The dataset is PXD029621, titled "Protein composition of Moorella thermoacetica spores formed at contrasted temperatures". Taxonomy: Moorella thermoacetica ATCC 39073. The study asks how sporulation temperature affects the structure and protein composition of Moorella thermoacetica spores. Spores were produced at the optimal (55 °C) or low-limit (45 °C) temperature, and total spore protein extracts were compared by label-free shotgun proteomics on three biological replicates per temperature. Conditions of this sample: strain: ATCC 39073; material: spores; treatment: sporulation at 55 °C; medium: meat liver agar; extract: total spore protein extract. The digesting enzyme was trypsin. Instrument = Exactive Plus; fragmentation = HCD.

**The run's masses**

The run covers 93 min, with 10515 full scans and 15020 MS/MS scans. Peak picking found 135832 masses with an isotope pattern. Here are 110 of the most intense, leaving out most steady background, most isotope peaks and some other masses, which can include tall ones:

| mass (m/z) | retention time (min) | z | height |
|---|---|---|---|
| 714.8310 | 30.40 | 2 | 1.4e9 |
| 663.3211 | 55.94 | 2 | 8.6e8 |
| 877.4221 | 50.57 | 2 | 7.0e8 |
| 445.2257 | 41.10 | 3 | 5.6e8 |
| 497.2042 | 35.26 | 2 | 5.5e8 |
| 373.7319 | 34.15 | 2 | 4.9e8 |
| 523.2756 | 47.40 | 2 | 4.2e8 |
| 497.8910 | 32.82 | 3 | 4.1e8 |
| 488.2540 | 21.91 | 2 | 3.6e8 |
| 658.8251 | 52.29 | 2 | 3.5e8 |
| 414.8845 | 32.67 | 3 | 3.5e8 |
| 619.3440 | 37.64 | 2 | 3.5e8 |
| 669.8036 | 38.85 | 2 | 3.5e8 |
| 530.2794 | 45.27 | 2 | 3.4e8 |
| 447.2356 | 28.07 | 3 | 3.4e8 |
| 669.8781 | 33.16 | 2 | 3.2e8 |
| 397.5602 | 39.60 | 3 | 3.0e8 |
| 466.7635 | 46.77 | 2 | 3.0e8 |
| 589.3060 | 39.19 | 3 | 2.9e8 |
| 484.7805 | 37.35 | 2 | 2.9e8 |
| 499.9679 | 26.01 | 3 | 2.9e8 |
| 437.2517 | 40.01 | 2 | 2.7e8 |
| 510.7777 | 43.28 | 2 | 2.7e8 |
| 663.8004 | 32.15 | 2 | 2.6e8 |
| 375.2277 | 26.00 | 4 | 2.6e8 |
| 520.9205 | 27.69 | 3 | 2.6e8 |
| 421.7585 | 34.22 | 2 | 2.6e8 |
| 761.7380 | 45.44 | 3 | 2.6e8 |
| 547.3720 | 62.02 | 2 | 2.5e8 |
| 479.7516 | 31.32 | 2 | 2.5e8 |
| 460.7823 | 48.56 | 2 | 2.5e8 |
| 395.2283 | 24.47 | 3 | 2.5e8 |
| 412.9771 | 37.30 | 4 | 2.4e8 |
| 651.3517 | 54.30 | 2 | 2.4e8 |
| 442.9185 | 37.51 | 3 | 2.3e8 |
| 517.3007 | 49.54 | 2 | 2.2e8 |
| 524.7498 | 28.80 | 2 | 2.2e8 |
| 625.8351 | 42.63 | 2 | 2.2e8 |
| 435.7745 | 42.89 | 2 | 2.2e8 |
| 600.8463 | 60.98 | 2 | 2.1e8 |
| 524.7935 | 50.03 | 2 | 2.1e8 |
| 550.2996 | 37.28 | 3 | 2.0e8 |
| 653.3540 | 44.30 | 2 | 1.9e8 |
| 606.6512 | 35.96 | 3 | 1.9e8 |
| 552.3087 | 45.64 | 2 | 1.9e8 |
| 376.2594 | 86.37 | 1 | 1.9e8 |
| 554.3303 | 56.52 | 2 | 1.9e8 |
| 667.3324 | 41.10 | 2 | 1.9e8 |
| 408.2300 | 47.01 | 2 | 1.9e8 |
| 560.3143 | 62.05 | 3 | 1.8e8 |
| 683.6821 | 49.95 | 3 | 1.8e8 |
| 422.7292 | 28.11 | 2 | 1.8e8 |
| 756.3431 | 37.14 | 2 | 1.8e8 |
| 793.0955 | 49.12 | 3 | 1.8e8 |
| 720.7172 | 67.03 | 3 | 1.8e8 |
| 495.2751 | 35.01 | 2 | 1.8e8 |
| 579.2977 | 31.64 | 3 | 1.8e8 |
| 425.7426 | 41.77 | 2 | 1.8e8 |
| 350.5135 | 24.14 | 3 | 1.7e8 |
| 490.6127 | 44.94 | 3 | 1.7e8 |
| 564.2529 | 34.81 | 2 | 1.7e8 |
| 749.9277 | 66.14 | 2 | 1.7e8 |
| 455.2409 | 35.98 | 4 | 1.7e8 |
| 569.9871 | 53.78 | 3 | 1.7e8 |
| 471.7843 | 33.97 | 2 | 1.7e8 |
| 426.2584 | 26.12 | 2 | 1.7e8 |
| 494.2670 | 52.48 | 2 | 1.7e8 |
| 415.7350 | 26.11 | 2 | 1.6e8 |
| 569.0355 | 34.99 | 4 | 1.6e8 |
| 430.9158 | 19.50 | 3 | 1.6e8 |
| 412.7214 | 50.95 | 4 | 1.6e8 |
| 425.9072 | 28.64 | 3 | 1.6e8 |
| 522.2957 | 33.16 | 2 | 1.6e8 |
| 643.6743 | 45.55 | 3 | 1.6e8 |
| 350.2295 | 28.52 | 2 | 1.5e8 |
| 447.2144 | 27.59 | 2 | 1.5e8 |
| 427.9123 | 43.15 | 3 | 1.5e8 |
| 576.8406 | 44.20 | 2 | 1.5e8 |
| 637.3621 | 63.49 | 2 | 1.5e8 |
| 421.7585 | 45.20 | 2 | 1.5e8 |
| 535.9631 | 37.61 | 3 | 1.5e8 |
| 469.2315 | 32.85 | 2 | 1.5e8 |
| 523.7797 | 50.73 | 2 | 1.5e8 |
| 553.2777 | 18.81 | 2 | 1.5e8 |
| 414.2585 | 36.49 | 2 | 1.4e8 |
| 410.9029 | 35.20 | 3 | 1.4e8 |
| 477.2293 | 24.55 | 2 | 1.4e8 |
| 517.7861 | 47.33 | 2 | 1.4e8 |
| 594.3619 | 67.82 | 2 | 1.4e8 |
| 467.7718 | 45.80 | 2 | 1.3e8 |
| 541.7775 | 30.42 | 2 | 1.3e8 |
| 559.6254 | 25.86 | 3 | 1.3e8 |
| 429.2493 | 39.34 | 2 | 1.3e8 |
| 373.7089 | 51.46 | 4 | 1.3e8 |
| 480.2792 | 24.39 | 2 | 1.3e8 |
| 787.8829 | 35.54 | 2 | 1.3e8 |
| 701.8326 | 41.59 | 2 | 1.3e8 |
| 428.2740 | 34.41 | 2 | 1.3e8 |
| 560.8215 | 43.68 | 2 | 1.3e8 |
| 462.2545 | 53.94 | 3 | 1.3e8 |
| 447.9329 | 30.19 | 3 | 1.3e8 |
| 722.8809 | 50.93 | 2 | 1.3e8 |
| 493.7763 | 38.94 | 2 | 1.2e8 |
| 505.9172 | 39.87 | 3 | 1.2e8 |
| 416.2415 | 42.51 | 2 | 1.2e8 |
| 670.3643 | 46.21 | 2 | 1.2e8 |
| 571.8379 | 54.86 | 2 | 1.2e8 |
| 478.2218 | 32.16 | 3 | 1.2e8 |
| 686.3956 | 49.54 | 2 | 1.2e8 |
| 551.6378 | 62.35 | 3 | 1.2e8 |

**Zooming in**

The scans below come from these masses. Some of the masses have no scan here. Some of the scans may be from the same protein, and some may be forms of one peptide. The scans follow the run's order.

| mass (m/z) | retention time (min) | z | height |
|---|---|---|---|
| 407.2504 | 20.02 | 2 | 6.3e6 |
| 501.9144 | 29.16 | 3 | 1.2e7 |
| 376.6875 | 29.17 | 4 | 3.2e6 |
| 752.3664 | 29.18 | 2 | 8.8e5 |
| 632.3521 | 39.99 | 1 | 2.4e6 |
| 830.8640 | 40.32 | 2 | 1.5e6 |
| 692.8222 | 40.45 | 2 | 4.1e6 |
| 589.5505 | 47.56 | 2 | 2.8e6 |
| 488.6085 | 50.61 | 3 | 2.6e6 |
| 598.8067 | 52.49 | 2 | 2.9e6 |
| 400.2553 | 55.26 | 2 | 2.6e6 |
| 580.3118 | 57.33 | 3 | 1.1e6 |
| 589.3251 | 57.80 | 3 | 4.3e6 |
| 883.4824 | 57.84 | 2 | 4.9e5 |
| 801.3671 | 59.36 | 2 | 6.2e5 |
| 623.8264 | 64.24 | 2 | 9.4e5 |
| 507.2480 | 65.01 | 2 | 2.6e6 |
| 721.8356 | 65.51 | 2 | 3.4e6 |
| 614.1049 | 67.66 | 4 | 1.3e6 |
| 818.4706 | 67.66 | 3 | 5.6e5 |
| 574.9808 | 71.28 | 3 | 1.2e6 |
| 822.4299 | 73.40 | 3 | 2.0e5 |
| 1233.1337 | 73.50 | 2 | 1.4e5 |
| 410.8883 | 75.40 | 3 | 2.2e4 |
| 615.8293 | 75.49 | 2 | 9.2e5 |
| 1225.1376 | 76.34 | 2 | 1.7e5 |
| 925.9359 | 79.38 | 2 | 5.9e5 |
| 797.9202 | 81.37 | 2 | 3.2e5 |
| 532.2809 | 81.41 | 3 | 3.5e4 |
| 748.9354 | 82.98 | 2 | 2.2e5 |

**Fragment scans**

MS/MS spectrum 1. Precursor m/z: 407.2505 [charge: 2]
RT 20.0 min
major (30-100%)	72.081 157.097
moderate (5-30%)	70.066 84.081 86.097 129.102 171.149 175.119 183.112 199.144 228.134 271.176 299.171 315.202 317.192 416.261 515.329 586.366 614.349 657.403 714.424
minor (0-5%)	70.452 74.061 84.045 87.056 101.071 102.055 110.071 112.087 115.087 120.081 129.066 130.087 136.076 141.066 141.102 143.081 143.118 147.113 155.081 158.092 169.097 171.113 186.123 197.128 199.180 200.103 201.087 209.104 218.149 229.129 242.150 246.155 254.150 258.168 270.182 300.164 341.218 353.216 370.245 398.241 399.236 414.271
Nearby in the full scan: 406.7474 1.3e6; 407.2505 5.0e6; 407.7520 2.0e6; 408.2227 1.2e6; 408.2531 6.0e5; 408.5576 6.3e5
Putative peptide: VGAAVVAAR
Match probability: 0.99
Runners-up: none close
Protein: NADPH-dependent FMN reductase (Moth_1770, Q2RHL8)
Annotated peaks:
ion	m/z
y1	175.119
y2	246.155
y3	317.192
y4	416.261
y5	515.329
y5^2	258.168
y6	586.366
y7	657.403
y8	714.424
b2	157.097
b3	228.134
b4	299.171
b5	398.241
y1-NH3	158.092
y2-NH3	229.129
y3-NH3	300.164
y4-NH3	399.236
a2	129.102
a4	271.176
a5	370.245
int GA-CO	101.071
int AA-CO	115.087
int GA	129.066
int AA	143.081
int AV-CO	143.118
int AV	171.113
int VV-CO	171.149
int VV	199.144
int GAA	200.103
int AAV	242.150
int AVV	270.182
int AAVV	341.218
V immonium	72.081
R-NH3 immonium	112.087

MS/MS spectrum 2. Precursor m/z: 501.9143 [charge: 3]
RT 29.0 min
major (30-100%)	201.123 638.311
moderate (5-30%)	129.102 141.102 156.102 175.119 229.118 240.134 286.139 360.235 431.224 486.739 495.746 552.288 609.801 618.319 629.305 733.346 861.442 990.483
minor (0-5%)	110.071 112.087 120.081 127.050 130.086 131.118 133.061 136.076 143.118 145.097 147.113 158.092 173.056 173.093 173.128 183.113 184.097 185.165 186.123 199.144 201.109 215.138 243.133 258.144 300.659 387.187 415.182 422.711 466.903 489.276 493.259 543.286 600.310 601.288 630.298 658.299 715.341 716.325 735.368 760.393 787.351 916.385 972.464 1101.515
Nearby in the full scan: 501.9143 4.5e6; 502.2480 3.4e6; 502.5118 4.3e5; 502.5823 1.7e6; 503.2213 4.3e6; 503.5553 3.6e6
Putative peptide: DIGDLEKDEEGKR
Match probability: 0.99
Runners-up: none close
Protein: NADPH-dependent FMN reductase (Moth_1770, Q2RHL8)
Annotated peaks:
ion	m/z
y1	175.119
y3	360.235
y4	489.276
y5	618.319
y6	733.346
y7	861.442
y7^2	431.224
y8	990.483
y8^2	495.746
y9^2	552.288
y10^2	609.801
y11^2	638.311
b2	229.118
b3	286.139
y1-NH3	158.092
y5-H2O	600.310
y5-NH3	601.288
y5-H2O^2	300.659
y6-H2O	715.341
y6-NH3	716.325
y7-NH3^2	422.711
y8-H2O	972.464
y8-H2O^2	486.739
y9-H2O^2	543.286
y11-H2O^2	629.305
a2	201.123
a3	258.144
int GD	173.056
int GK	186.123
int LE-CO	215.138
int LE	243.133
int GDLE	415.182
R-NH3 immonium	112.087

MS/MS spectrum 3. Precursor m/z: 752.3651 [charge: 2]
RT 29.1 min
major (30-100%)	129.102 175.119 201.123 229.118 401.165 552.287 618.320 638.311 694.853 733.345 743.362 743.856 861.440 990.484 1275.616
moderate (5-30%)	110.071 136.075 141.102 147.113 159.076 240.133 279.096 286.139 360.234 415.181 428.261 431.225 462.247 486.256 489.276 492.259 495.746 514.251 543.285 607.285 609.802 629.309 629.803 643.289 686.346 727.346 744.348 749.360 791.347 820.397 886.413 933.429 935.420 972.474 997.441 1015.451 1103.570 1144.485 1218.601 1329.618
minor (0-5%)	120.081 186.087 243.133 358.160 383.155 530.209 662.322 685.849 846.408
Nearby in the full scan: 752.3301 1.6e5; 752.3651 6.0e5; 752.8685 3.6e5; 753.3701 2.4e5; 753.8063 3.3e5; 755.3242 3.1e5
The same neutral mass as scan 2, at another charge and at about the same time. The peaks in common include that scan's y6, y7, y7^2, y8, y8^2, y9^2, y10^2 and y11^2.
Putative peptide: DIGDLEKDEEGKR
Match probability: 0.99
Runners-up: none close
Protein: NADPH-dependent FMN reductase (Moth_1770, Q2RHL8)
Annotated peaks:
ion	m/z
y1	175.119
y3	360.234
y4	489.276
y5	618.320
y6	733.345
y7	861.440
y7^2	431.225
y8	990.484
y8^2	495.746
y9	1103.570
y9^2	552.287
y10	1218.601
y10^2	609.802
y11	1275.616
y11^2	638.311
y12^2	694.853
b2	229.118
b3	286.139
b4	401.165
b5	514.251
b6	643.289
b8	886.413
b9	1015.451
b10	1144.485
b12	1329.618
y8-H2O	972.474
y9-H2O^2	543.285
y11-H2O^2	629.309
y11-NH3^2	629.803
y12-H2O^2	685.849
y12-NH3^2	686.346
b4-H2O	383.155
b9-H2O	997.441
a2	201.123
a5	486.256
precursor-H2O^2	743.362
precursor-NH3^2	743.856
int LE	243.133
int DLE	358.160
int GDLE	415.181

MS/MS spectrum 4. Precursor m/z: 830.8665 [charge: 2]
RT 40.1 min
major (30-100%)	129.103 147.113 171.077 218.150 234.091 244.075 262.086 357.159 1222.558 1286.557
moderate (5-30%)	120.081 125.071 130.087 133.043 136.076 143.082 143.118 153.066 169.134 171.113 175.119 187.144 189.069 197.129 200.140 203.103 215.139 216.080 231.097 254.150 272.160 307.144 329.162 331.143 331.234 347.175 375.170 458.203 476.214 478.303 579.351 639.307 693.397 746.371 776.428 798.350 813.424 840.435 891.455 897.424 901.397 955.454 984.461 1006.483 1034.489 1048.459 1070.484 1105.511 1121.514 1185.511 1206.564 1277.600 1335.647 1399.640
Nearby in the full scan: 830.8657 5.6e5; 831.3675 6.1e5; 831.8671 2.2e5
Putative peptide: C[+57.0215]TITDDDM[+15.9949]NTFIAK
Match probability: 0.99
Runners-up: none close
Protein: NADPH-dependent FMN reductase (Moth_1770, Q2RHL8)
Annotated peaks:
ion	m/z
y1	147.113
y2	218.150
y3	331.234
y4	478.303
y5	579.351
y6	693.397
y7	840.435
y8	955.454
y9	1070.484
y10	1185.511
y11	1286.557
y12	1399.640
b2	262.086
b3	375.170
b4	476.214
y1-H2O	129.103
y1-NH3	130.087
y2-H2O	200.140
y7-CH4SO	776.428
y8-CH4SO	891.455
y9-CH4SO	1006.483
y10-CH4SO	1121.514
y11-CH4SO	1222.558
y12-CH4SO	1335.647
b2-H2O	244.075
b3-H2O	357.159
b4-H2O	458.203
a1	133.043
a2	234.091
a3	347.175
int TI-CO	187.144
int TI-H2O	197.129
int TI	215.139
F immonium	120.081
Likely co-fragmented peptide: GITIATAHVEYETEK [z=2] - b2 171.113, b3 272.160, y6 798.350, y7 897.424, y9 1105.511, y10 1206.564, y11 1277.600

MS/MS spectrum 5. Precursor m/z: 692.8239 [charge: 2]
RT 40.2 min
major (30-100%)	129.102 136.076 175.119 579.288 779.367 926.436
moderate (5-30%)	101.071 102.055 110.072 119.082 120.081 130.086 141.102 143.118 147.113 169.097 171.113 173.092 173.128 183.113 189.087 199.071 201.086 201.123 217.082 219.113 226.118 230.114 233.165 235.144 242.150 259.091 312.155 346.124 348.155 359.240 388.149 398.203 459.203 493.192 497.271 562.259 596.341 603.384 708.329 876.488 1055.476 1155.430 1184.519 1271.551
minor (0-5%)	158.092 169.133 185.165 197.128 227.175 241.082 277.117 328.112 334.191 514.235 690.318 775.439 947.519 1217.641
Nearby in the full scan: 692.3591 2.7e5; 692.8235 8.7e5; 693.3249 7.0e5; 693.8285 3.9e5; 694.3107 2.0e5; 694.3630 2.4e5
Putative peptide: ISEEFAEPGSYR
Match probability: 0.99
Runners-up: none close
Protein: Uroporphyrinogen decarboxylase (URO-D) domain-containing protein (Moth_1317, Q2RIV9)
Annotated peaks:
ion	m/z
y1	175.119
y5	579.288
y6	708.329
y7	779.367
y8	926.436
y9	1055.476
y10	1184.519
y11	1271.551
b2	201.123
b4	459.203
y1-NH3	158.092
y5-NH3	562.259
y6-H2O	690.318
b2-H2O	183.113
b3-H2O	312.155
a2	173.128
int AE-CO	173.092
int SE-CO	189.087
int SE-H2O	199.071
int AE	201.086
int SE	217.082
int FA	219.113
int EE-H2O	241.082
int EE	259.091
int EF	277.117
int SEE-H2O	328.112
int SEE	346.124
int EFA	348.155
int SEEF	493.192
E immonium	102.055
F immonium	120.081
Y immonium	136.076

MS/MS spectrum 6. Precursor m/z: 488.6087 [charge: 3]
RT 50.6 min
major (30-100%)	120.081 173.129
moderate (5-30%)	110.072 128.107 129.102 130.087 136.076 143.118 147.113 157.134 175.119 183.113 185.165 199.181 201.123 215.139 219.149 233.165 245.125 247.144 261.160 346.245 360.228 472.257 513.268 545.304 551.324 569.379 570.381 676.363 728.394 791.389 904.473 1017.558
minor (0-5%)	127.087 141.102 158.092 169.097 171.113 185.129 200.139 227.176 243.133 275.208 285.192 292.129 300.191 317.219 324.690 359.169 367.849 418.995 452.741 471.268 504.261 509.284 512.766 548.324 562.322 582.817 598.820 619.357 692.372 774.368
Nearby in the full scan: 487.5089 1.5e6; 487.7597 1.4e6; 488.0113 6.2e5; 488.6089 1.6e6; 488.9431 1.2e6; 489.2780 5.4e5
Putative peptide: SIVFIIDNTDAKK
Match probability: 0.99
Runners-up: none close
Protein: Uroporphyrinogen decarboxylase (URO-D) domain-containing protein (Moth_1317, Q2RIV9)
Annotated peaks:
ion	m/z
y1	147.113
y2	275.208
y3	346.245
y5	562.322
y6	676.363
y7	791.389
y8	904.473
y8^2	452.741
y9	1017.558
y9^2	509.284
y10^2	582.817
b2	201.123
b3	300.191
y1-H2O	129.102
y1-NH3	130.087
y7-NH3	774.368
b2-H2O	183.113
a2	173.129
int II-CO	199.181
int AK	200.139
int VF-CO	219.149
int II	227.176
int FI-CO	233.165
int VF	247.144
int FI	261.160
int IVF	360.228
F immonium	120.081

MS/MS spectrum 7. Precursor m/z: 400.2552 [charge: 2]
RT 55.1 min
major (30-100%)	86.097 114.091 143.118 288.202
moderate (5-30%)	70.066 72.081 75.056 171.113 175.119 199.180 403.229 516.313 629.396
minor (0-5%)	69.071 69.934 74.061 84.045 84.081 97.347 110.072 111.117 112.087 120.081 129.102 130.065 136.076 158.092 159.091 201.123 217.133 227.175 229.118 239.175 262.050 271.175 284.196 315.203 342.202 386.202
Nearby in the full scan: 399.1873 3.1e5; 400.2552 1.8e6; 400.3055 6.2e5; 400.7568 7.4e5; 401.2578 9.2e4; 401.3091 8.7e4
Putative peptide: GILLDLR
Match probability: 0.95
Runners-up: none close
Protein: Uroporphyrinogen decarboxylase (URO-D) domain-containing protein (Moth_1317, Q2RIV9)
Annotated peaks:
ion	m/z
y1	175.119
y2	288.202
y3	403.229
y4	516.313
y5	629.396
y5^2	315.203
b2	171.113
b3	284.196
y1-NH3	158.092
y2-NH3	271.175
y3-NH3	386.202
a2	143.118
int IL-CO	199.180
int LD-CO	201.123
int IL	227.175
int LD	229.118
int LLD	342.202
L/I immonium	86.097
R-NH3 immonium	112.087

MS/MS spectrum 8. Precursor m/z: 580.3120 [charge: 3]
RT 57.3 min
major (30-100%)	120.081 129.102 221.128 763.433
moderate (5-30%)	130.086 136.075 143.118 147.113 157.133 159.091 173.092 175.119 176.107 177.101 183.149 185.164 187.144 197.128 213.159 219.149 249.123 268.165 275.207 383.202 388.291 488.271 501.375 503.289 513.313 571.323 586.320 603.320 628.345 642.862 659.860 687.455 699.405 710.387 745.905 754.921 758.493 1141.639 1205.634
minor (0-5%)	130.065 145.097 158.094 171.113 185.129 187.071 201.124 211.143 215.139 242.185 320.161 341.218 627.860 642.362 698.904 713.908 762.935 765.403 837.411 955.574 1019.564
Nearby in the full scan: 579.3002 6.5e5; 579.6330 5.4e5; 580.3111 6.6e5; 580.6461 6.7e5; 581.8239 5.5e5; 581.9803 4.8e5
Putative peptide: TFATLGENM[+15.9949]AWLLKK
Match probability: 0.99
Runners-up: none close
Protein: NADPH-dependent FMN reductase (Moth_1770, Q2RHL8)
Annotated peaks:
ion	m/z
y1	147.113
y2	275.207
y3	388.291
y4	501.375
y5	687.455
y6	758.493
y8	1019.564
y10	1205.634
y10^2	603.320
y11^2	659.860
y12^2	710.387
y13^2	745.905
b2	249.123
b3	320.161
y1-H2O	129.102
y1-NH3	130.086
y8-CH4SO	955.574
y10-CH4SO	1141.639
y10-CH4SO^2	571.323
y11-CH4SO^2	627.860
y13-CH4SO^2	713.908
a2	221.128
int LG-CO	143.118
int AT-CO	145.097
int LG	171.113
int AT	173.092
int GE	187.071
int TL-CO	187.144
int TL-H2O	197.128
int TL	215.139
int LK	242.185
F immonium	120.081
W immonium	159.091

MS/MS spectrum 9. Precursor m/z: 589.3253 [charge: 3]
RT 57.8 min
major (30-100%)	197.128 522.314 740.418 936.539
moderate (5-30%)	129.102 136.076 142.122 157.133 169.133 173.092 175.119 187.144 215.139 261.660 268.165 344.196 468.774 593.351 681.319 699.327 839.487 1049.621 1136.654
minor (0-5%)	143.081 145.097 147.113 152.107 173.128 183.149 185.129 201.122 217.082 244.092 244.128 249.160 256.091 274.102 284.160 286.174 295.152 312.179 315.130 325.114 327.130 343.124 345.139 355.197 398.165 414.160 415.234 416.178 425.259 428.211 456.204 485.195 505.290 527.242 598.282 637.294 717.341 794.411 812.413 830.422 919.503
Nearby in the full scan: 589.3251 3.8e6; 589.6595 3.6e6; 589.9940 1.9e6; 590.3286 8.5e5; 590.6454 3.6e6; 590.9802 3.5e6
Putative peptide: ITAAGDTSLPVFAPLHR
Match probability: 0.99
Runners-up: none close
Protein: Uroporphyrinogen decarboxylase (URO-D) domain-containing protein (Moth_1317, Q2RIV9)
Annotated peaks:
ion	m/z
y1	175.119
y2	312.179
y3	425.259
y4	522.314
y4^2	261.660
y5	593.351
y6	740.418
y7	839.487
y8	936.539
y8^2	468.774
y9	1049.621
y10	1136.654
b2	215.139
b3	286.174
b8	717.341
b9	830.422
y2-NH3	295.152
y4-NH3	505.290
b2-H2O	197.128
b3-H2O	268.165
b8-H2O	699.327
b9-H2O	812.413
a2	187.144
int AA	143.081
int TA-CO	145.097
int TA	173.092
int SL-CO	173.128
int SL	201.122
int DT	217.082
int AGD	244.092
int TAA	244.128
int GDT-H2O	256.091
int GDT	274.102
int AAGD	315.130
int PVF	344.196
int AGDT	345.139
int PVFA	415.234

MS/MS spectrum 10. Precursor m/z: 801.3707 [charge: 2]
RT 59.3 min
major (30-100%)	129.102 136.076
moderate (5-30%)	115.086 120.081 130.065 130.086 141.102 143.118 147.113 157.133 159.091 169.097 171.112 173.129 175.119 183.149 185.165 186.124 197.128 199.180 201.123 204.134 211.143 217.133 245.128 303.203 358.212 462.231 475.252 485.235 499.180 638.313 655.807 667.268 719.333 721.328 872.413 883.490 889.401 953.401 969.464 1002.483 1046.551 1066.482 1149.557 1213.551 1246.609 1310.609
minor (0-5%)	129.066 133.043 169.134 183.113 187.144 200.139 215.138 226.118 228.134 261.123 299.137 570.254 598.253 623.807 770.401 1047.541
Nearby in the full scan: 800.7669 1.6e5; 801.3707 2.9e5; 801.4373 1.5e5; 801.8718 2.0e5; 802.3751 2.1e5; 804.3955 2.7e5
Putative peptide: GAYPFLSM[+15.9949]EQWEK
Match probability: 0.99
Runners-up: none close
Protein: Uroporphyrinogen decarboxylase (URO-D) domain-containing protein (Moth_1317, Q2RIV9)
Annotated peaks:
ion	m/z
y1	147.113
y3	462.231
y5	719.333
y7	953.401
y8	1066.482
y9	1213.551
y10	1310.609
y10^2	655.807
b2	129.066
y1-H2O	129.102
y1-NH3	130.086
y7-CH4SO	889.401
y8-CH4SO	1002.483
y9-CH4SO	1149.557
y10-CH4SO	1246.609
y10-CH4SO^2	623.807
int PFL	358.212
F immonium	120.081
Y immonium	136.076
W immonium	159.091

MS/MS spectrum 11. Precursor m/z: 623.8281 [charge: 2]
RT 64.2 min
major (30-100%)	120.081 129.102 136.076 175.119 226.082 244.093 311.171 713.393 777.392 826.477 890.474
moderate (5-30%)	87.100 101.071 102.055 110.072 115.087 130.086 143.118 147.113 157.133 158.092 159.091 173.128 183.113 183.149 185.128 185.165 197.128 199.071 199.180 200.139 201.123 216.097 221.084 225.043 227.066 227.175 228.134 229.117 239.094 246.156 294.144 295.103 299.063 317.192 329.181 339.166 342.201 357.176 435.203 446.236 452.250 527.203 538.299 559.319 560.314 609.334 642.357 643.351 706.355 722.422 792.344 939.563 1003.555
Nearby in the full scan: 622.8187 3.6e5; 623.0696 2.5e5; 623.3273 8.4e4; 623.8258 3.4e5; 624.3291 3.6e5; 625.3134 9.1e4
Putative peptide: ENILAM[+15.9949]LEAAR
Match probability: 0.99
Runners-up: none close
Protein: Uroporphyrinogen decarboxylase (URO-D) domain-containing protein (Moth_1317, Q2RIV9)
Annotated peaks:
ion	m/z
y1	175.119
y2	246.156
y3	317.192
y4	446.236
y5	559.319
y6	706.355
y7	777.392
y8	890.474
y9	1003.555
b2	244.093
b3	357.176
y1-NH3	158.092
y6-CH4SO	642.357
y7-CH4SO	713.393
y8-CH4SO	826.477
y9-CH4SO	939.563
b2-H2O	226.082
b2-NH3	227.066
b3-H2O	339.166
b4-H2O	452.250
a1	102.055
a2	216.097
a3	329.181
int LA-CO	157.133
int LA	185.128
int IL-CO	199.180
int NI-CO	200.139
int IL	227.175
int NI	228.134

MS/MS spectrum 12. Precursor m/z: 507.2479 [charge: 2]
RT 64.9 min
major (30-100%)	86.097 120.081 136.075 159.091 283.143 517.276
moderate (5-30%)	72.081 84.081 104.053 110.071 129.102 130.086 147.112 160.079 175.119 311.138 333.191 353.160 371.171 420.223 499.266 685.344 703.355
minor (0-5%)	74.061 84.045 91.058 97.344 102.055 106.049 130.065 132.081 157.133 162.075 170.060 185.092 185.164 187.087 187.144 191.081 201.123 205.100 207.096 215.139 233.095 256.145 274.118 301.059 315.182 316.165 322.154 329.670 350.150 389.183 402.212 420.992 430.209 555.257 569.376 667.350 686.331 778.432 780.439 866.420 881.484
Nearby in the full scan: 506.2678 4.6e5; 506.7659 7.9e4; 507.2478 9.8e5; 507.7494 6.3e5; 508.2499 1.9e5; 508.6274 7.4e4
Putative peptide: FYWPSWK
Match probability: 0.99
Runners-up: none close
Protein: Uroporphyrinogen decarboxylase (URO-D) domain-containing protein (Moth_1317, Q2RIV9)
Annotated peaks:
ion	m/z
y1	147.112
y2	333.191
y3	420.223
y4	517.276
y5	703.355
y6	866.420
b2	311.138
y1-H2O	129.102
y1-NH3	130.086
y2-H2O	315.182
y2-NH3	316.165
y3-H2O	402.212
y4-H2O	499.266
y5-H2O	685.344
y5-NH3	686.331
a2	283.143
int PS	185.092
int SW	274.118
int YW-CO	322.154
int YW	350.150
int WPS-H2O	353.160
int WPS	371.171
K-NH3 immonium	84.081
F immonium	120.081
Y immonium	136.075
W immonium	159.091

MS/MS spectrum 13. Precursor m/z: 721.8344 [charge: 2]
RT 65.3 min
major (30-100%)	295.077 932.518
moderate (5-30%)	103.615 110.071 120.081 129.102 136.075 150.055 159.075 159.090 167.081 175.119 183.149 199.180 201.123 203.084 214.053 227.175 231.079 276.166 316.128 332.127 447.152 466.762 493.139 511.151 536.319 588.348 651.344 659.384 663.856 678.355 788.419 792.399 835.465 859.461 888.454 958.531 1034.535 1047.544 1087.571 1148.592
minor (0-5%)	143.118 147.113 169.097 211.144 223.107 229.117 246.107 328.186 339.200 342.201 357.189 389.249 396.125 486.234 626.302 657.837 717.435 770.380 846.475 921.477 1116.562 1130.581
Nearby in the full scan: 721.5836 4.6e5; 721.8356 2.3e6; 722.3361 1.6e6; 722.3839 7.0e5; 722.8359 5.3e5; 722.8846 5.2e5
Putative peptide: M[+15.9949]M[+15.9949]TDPIADFLTR
Match probability: 0.99
Runners-up: none close
Protein: Small ribosomal subunit protein uS8 (rpsH, A0A1J5NTE0, Neomoorella thermoacetica)
Annotated peaks:
ion	m/z
y1	175.119
y2	276.166
y3	389.249
y4	536.319
y5	651.344
y7	835.465
y8	932.518
y8^2	466.762
y9	1047.544
y10	1148.592
b2	295.077
b3	396.125
b4	511.151
y10-H2O	1130.581
b2-CH4SO	231.079
b3-CH4SO	332.127
b4-CH4SO	447.152
b4-H2O	493.139
int PI-CO	183.149
int PI	211.144
F immonium	120.081

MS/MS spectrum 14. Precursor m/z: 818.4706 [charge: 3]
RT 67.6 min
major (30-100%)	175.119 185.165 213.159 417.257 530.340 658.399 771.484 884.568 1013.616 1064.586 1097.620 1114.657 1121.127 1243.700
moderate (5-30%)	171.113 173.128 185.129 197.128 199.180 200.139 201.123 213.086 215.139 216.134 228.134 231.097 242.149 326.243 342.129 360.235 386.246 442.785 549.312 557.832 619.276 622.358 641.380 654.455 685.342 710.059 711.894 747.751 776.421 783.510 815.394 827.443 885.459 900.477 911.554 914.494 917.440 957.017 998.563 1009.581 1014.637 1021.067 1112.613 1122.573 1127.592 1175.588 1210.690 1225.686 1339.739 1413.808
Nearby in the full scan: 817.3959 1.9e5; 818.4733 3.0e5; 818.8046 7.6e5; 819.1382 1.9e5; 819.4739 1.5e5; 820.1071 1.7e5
Putative peptide: IVLSKLEQEGIETELIQLGGKR
Match probability: 0.99
Runners-up: none close
Protein: NADPH-dependent FMN reductase (Moth_1770, Q2RHL8)
Annotated peaks:
ion	m/z
y1	175.119
y3	360.235
y4	417.257
y5	530.340
y6	658.399
y7	771.484
y7^2	386.246
y8	884.568
y8^2	442.785
y9	1013.616
y10	1114.657
y10^2	557.832
y11	1243.700
y11^2	622.358
y13	1413.808
y16^2	900.477
y17^2	957.017
y18^2	1021.067
y19^2	1064.586
y19^3	710.059
y20^2	1121.127
y20^3	747.751
b2	213.159
b3	326.243
b6	654.455
b8	911.554
b10	1097.620
b10^2	549.312
b12	1339.739
y11-H2O	1225.686
y15-NH3^2	827.443
y20-NH3^2	1112.613
b13-H2O^2	711.894
b14-H2O^2	776.421
a2	185.165
int GI	171.113
int LS-CO	173.128
int LS	201.123
int ET-H2O	213.086
int SK	216.134
int LGG	228.134
int ET	231.097
int IQ	242.149

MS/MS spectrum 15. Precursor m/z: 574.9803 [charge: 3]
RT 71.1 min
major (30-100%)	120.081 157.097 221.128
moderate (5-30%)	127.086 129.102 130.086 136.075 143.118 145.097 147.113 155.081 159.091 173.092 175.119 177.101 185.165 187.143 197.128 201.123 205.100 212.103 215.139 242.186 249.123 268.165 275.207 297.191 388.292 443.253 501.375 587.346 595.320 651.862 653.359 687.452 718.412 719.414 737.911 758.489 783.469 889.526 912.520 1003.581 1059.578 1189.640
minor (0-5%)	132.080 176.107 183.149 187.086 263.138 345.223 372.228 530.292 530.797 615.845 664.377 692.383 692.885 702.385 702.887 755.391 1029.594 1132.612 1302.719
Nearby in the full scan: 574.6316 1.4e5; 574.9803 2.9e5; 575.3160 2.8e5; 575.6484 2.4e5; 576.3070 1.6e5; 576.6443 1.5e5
Relative to scan 8, the neutral mass is about 16.00 Da lighter. Shared peaks include scan 8's b2, y1, y2, y3, y4, y5 and y6. Moved by the same mass, divided by the ion's charge: scan 8's y8 to 1003.581, y10 to 1189.640, y10^2 to 595.320, y11^2 to 651.862, y12^2 to 702.385.
Putative peptide: TFATLGENMAWLLKK
Match probability: 0.99
Runners-up: none close
Protein: NADPH-dependent FMN reductase (Moth_1770, Q2RHL8)
Annotated peaks:
ion	m/z
y1	147.113
y2	275.207
y3	388.292
y4	501.375
y5	687.452
y6	758.489
y7	889.526
y8	1003.581
y9	1132.612
y10	1189.640
y10^2	595.320
y11	1302.719
y11^2	651.862
y12^2	702.385
y13^2	737.911
b2	249.123
y1-H2O	129.102
y1-NH3	130.086
a2	221.128
int AT-CO	145.097
int AT-H2O	155.081
int AT	173.092
int TL-CO	187.143
int TL-H2O	197.128
int TL	215.139
int LK	242.186
F immonium	120.081
W immonium	159.091
y12^2 13C	702.887

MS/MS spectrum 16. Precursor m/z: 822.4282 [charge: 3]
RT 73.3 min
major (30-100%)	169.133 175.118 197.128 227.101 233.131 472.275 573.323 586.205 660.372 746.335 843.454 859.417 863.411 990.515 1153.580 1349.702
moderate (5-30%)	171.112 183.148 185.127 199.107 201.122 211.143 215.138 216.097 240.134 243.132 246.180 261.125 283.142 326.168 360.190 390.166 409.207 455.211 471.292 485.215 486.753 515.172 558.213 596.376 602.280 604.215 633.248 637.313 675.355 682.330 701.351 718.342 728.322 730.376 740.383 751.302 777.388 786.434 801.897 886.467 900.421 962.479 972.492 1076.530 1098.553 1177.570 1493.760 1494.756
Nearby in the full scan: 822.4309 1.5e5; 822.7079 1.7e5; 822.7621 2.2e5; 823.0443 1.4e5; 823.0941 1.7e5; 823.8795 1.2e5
Putative peptide: M[+15.9949]IEADGIIIGSPVYFGNVTPEVK
Match probability: 0.99
Runners-up: none close
Protein: NADPH-dependent FMN reductase (Moth_1770, Q2RHL8)
Annotated peaks:
ion	m/z
y2	246.180
y4	472.275
y5	573.323
y7	786.434
y8	843.454
y9	990.515
y10	1153.580
y12	1349.702
y12^2	675.355
y14	1493.760
b2	261.125
b3	390.166
b6	633.248
b7	746.335
b8	859.417
b9	972.492
y9-H2O^2	486.753
b2-CH4SO	197.128
b3-CH4SO	326.168
b5-H2O	558.213
b7-H2O	728.322
b11-H2O	1098.553
a2	233.131
a7	718.342
int GI	171.112
int TP	199.107
int VT	201.122
int IE-CO	215.138
int PE	227.101
int IE	243.132
int PVY	360.190
y14 13C	1494.756

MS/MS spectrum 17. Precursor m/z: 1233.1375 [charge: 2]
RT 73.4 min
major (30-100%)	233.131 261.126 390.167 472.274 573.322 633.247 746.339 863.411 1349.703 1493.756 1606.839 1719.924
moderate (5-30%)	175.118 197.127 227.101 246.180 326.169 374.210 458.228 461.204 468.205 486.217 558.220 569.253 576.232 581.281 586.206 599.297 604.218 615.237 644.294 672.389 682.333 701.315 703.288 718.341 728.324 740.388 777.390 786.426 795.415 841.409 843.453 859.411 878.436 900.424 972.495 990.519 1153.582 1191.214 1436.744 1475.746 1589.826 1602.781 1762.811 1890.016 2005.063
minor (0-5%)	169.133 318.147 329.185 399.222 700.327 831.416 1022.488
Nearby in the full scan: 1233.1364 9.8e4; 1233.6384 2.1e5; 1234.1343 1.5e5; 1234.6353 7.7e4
The same neutral mass as scan 16, at another charge and at about the same time. Recurring here: scan 16's y4, y5, y7, y8, y9, y10, y12 and y14.
Putative peptide: M[+15.9949]IEADGIIIGSPVYFGNVTPEVK
Match probability: 0.99
Runners-up: none close
Protein: NADPH-dependent FMN reductase (Moth_1770, Q2RHL8)
Annotated peaks:
ion	m/z
y2	246.180
y4	472.274
y5	573.322
y6	672.389
y7	786.426
y8	843.453
y9	990.519
y10	1153.582
y12	1349.703
y13	1436.744
y14	1493.756
y15	1606.839
y16	1719.924
y18	1890.016
y19	2005.063
b2	261.126
b3	390.167
b4	461.204
b5	576.232
b6	633.247
b7	746.339
b8	859.411
b9	972.495
b14	1475.746
y15-NH3	1589.826
y15-NH3^2	795.415
b2-CH4SO	197.127
b3-CH4SO	326.169
b5-H2O	558.220
b6-CH4SO	569.253
b6-H2O	615.237
b7-CH4SO	682.333
b7-H2O	728.324
b8-H2O	841.409
a2	233.131
a7	718.341
int PE	227.101
int DGII	399.222

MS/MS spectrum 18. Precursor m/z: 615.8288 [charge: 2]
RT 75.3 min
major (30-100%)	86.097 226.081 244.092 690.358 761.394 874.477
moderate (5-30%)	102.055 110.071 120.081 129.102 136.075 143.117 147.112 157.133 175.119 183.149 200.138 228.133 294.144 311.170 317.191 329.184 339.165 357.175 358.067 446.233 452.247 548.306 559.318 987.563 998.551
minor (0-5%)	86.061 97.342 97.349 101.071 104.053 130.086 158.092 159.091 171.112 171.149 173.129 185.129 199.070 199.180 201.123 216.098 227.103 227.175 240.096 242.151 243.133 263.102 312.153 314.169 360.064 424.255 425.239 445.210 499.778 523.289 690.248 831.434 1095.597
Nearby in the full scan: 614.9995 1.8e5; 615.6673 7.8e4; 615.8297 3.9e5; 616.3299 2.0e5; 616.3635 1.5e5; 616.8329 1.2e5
Compared with scan 11, the neutral mass is about 16.00 Da lighter. The peaks in common include scan 11's b2, b3, y1, y3, y4 and y5. Shifted by that mass: scan 11's y6 to 690.358, y7 to 761.394, y8 to 874.477, y9 to 987.563.
Putative peptide: ENILAMLEAAR
Match probability: 0.99
Runners-up: none close
Protein: Uroporphyrinogen decarboxylase (URO-D) domain-containing protein (Moth_1317, Q2RIV9)
Annotated peaks:
ion	m/z
y1	175.119
y3	317.191
y4	446.233
y5	559.318
y6	690.358
y7	761.394
y8	874.477
y9	987.563
b2	244.092
b3	357.175
y1-NH3	158.092
b2-H2O	226.081
b3-H2O	339.165
b4-H2O	452.247
b5-H2O	523.289
a1	102.055
a2	216.098
a3	329.184
int LA-CO	157.133
int LA	185.129
int IL-CO	199.180
int NI-CO	200.138
int IL	227.175
int NI	228.133
int LE	243.133
int LEA	314.169
int AMLE	445.210
L/I immonium	86.097
M immonium	104.053

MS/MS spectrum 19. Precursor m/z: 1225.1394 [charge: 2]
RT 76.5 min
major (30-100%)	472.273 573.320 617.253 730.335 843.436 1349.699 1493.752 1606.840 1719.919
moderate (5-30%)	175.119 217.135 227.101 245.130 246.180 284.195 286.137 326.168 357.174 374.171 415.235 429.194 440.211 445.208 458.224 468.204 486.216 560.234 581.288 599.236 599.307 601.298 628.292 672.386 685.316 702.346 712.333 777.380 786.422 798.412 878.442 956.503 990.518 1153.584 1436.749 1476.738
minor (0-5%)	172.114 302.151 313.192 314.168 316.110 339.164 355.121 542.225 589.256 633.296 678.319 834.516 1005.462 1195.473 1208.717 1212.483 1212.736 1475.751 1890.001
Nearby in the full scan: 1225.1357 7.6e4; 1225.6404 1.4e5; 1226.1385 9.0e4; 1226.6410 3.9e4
Against scan 17, the neutral mass is about 16.00 Da lighter. Recurring here: scan 17's y7, y9, y10, y12, y14, y15, y16 and y18. Moved by the same mass: scan 17's b2 to 245.130, b3 to 374.171, b4 to 445.208, b5 to 560.234, b6 to 617.253.
Putative peptide: MIEADGIIIGSPVYFGNVTPEVK
Match probability: 0.99
Runners-up: none close
Protein: NADPH-dependent FMN reductase (Moth_1770, Q2RHL8)
Annotated peaks:
ion	m/z
y2	246.180
y4	472.273
y5	573.320
y6	672.386
y7	786.422
y9	990.518
y10	1153.584
y12	1349.699
y14	1493.752
y15	1606.840
y16	1719.919
y18	1890.001
b2	245.130
b3	374.171
b4	445.208
b5	560.234
b6	617.253
b7	730.335
b9	956.503
y14-H2O	1475.751
y14-NH3	1476.738
b5-H2O	542.225
b7-H2O	712.333
a2	217.135
a6	589.256
a7	702.346
int PE	227.101
int GII	284.195
int DGI	286.137
int IEA	314.168
int EAD	316.110
int PEV	326.168
int ADGI	357.174
int IEAD	429.194
int PVYFGN	678.319

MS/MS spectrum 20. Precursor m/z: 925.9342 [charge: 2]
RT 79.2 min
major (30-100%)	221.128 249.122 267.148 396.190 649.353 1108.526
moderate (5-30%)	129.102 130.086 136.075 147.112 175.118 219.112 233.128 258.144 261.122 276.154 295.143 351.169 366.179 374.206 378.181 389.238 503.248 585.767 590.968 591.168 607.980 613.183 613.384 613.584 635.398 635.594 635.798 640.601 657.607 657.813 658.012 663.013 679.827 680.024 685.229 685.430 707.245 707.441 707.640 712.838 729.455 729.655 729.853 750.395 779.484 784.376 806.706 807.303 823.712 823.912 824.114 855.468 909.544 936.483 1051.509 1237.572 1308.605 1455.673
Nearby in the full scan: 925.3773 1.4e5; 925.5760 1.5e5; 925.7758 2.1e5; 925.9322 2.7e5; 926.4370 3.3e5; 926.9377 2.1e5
Putative peptide: TFFFAEGDWTPYLEK
Match probability: 0.99
Runners-up: none close
Protein: Uroporphyrinogen decarboxylase (URO-D) domain-containing protein (Moth_1317, Q2RIV9)
Annotated peaks:
ion	m/z
y1	147.112
y2	276.154
y3	389.238
y5	649.353
y6	750.395
y7	936.483
y8	1051.509
y9	1108.526
y10	1237.572
y11	1308.605
y12	1455.673
b2	249.122
b3	396.190
y1-H2O	129.102
y1-NH3	130.086
y2-H2O	258.144
b3-H2O	378.181
a2	221.128
int FA	219.112
int PY-CO	233.128
int PY	261.122
int FF-CO	267.148
int FF	295.143
int FFA	366.179
int PYL	374.206
int PYLE	503.248
Y immonium	136.075

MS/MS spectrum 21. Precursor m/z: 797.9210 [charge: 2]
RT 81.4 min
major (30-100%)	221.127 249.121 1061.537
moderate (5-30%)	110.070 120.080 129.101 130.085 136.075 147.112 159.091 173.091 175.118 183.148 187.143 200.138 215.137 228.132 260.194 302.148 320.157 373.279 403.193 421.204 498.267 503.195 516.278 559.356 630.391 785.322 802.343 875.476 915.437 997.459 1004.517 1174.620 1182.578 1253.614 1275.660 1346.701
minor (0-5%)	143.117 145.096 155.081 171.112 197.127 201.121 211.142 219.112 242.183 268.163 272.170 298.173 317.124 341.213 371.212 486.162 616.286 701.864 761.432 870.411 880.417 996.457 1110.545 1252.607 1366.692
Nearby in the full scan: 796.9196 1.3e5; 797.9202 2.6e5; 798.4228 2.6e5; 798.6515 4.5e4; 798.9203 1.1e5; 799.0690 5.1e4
Against scan 15, this peptide measures about 128.09 Da lighter. The peaks in common include that scan's b2 and y1. Moved by the same mass: that scan's y3 to 260.194 (y2 here), y4 to 373.279 (y3 here), y5 to 559.356 (y4 here), y6 to 630.391 (y5 here), y7 to 761.432 (y6 here).
Putative peptide: TFATLGENMAWLLK
Match probability: 0.99
Runners-up: none close
Protein: NADPH-dependent FMN reductase (Moth_1770, Q2RHL8)
Annotated peaks:
ion	m/z
y1	147.112
y2	260.194
y3	373.279
y4	559.356
y5	630.391
y6	761.432
y7	875.476
y8	1004.517
y9	1061.537
y10	1174.620
y11	1275.660
y12	1346.701
b2	249.121
b3	320.157
b4	421.204
y1-H2O	129.101
y1-NH3	130.085
y2-H2O	242.183
b3-H2O	302.148
b4-H2O	403.193
b5-H2O	516.278
a2	221.127
int LG-CO	143.117
int AT-CO	145.096
int AT-H2O	155.081
int LG	171.112
int AT	173.091
int TL-CO	187.143
int TL-H2O	197.127
int TL	215.137
int FA	219.112
int NMA	317.124
F immonium	120.080
W immonium	159.091

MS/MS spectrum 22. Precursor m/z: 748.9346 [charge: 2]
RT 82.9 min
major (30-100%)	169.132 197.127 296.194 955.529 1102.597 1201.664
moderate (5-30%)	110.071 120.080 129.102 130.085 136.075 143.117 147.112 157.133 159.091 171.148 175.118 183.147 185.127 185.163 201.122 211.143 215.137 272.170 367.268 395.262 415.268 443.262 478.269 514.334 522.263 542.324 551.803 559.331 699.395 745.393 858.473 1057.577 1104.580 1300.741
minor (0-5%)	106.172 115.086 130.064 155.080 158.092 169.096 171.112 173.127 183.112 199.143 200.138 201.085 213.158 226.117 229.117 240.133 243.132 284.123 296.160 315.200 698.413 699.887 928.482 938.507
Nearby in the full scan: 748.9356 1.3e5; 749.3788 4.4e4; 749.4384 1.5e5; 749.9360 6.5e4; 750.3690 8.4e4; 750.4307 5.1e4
Putative peptide: VPVVFPLGEWVVR
Match probability: 0.99
Runners-up: none close
Protein: Uroporphyrinogen decarboxylase (URO-D) domain-containing protein (Moth_1317, Q2RIV9)
Annotated peaks:
ion	m/z
y1	175.118
y4	559.331
y6	745.393
y7	858.473
y8	955.529
y8^2	478.269
y9	1102.597
y9^2	551.803
y10	1201.664
y11	1300.741
y12^2	699.395
b2	197.127
b3	296.194
b4	395.262
b5	542.324
y1-NH3	158.092
y8-NH3	938.507
a2	169.132
a4	367.268
a5	514.334
int LG-CO	143.117
int LG	171.112
int VV-CO	171.148
int PL-CO	183.147
int VV	199.143
int PL	211.143
int PVVF	443.262
F immonium	120.080
W immonium	159.091

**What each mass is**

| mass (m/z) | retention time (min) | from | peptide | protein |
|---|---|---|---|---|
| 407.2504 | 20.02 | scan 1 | VGAAVVAAR | NADPH-dependent FMN reductase (Q2RHL8) |
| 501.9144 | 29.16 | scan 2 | DIGDLEKDEEGKR | NADPH-dependent FMN reductase (Q2RHL8) |
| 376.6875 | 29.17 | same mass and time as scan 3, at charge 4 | DIGDLEKDEEGKR | NADPH-dependent FMN reductase (Q2RHL8) |
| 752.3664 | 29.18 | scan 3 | DIGDLEKDEEGKR | NADPH-dependent FMN reductase (Q2RHL8) |
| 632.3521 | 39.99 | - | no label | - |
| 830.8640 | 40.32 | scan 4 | C[+57.0215]TITDDDM[+15.9949]NTFIAK | NADPH-dependent FMN reductase (Q2RHL8) |
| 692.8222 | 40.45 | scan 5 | ISEEFAEPGSYR | Uroporphyrinogen decarboxylase (URO-D) domain-containing protein (Q2RIV9) |
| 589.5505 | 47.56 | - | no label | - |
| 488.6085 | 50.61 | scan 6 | SIVFIIDNTDAKK | Uroporphyrinogen decarboxylase (URO-D) domain-containing protein (Q2RIV9) |
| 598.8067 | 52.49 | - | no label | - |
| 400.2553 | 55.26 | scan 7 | GILLDLR | Uroporphyrinogen decarboxylase (URO-D) domain-containing protein (Q2RIV9) |
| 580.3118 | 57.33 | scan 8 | TFATLGENM[+15.9949]AWLLKK | NADPH-dependent FMN reductase (Q2RHL8) |
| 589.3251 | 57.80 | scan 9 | ITAAGDTSLPVFAPLHR | Uroporphyrinogen decarboxylase (URO-D) domain-containing protein (Q2RIV9) |
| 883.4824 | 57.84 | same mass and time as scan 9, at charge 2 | ITAAGDTSLPVFAPLHR | Uroporphyrinogen decarboxylase (URO-D) domain-containing protein (Q2RIV9) |
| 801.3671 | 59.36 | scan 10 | GAYPFLSM[+15.9949]EQWEK | Uroporphyrinogen decarboxylase (URO-D) domain-containing protein (Q2RIV9) |
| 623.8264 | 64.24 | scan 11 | ENILAM[+15.9949]LEAAR | Uroporphyrinogen decarboxylase (URO-D) domain-containing protein (Q2RIV9) |
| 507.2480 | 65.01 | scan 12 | FYWPSWK | Uroporphyrinogen decarboxylase (URO-D) domain-containing protein (Q2RIV9) |
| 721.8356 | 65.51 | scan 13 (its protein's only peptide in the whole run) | M[+15.9949]M[+15.9949]TDPIADFLTR | rpsH (rests on one peptide) |
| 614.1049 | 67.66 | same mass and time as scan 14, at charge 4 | IVLSKLEQEGIETELIQLGGKR | NADPH-dependent FMN reductase (Q2RHL8) |
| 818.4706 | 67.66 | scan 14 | IVLSKLEQEGIETELIQLGGKR | NADPH-dependent FMN reductase (Q2RHL8) |
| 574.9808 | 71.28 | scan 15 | TFATLGENMAWLLKK | NADPH-dependent FMN reductase (Q2RHL8) |
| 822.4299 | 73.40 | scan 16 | M[+15.9949]IEADGIIIGSPVYFGNVTPEVK | NADPH-dependent FMN reductase (Q2RHL8) |
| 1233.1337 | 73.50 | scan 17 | M[+15.9949]IEADGIIIGSPVYFGNVTPEVK | NADPH-dependent FMN reductase (Q2RHL8) |
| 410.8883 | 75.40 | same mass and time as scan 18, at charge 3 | ENILAMLEAAR | Uroporphyrinogen decarboxylase (URO-D) domain-containing protein (Q2RIV9) |
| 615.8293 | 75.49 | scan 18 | ENILAMLEAAR | Uroporphyrinogen decarboxylase (URO-D) domain-containing protein (Q2RIV9) |
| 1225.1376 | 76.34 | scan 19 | MIEADGIIIGSPVYFGNVTPEVK | NADPH-dependent FMN reductase (Q2RHL8) |
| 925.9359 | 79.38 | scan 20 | TFFFAEGDWTPYLEK | Uroporphyrinogen decarboxylase (URO-D) domain-containing protein (Q2RIV9) |
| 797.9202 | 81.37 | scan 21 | TFATLGENMAWLLK | NADPH-dependent FMN reductase (Q2RHL8) |
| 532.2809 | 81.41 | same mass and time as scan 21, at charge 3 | TFATLGENMAWLLK | NADPH-dependent FMN reductase (Q2RHL8) |
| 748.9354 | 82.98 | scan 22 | VPVVFPLGEWVVR | Uroporphyrinogen decarboxylase (URO-D) domain-containing protein (Q2RIV9) |

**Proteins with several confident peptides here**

- Scans 1, 2, 3, 4, 8, 14, 15, 16, 17, 19 and 21: 7 peptides of NADPH-dependent FMN reductase (Moth_1770, Q2RHL8). These scans cover residues 22-43, 61-97, 118-126 and 161-188 of its 190 residues.
- Scans 5, 6, 7, 9, 10, 11, 12, 18, 20 and 22: 9 peptides of Uroporphyrinogen decarboxylase (URO-D) domain-containing protein (Moth_1317, Q2RIV9). These scans cover residues 27-39, 136-147, 203-209, 232-268, 281-295, 303-315 and 375-385 of its 390 residues.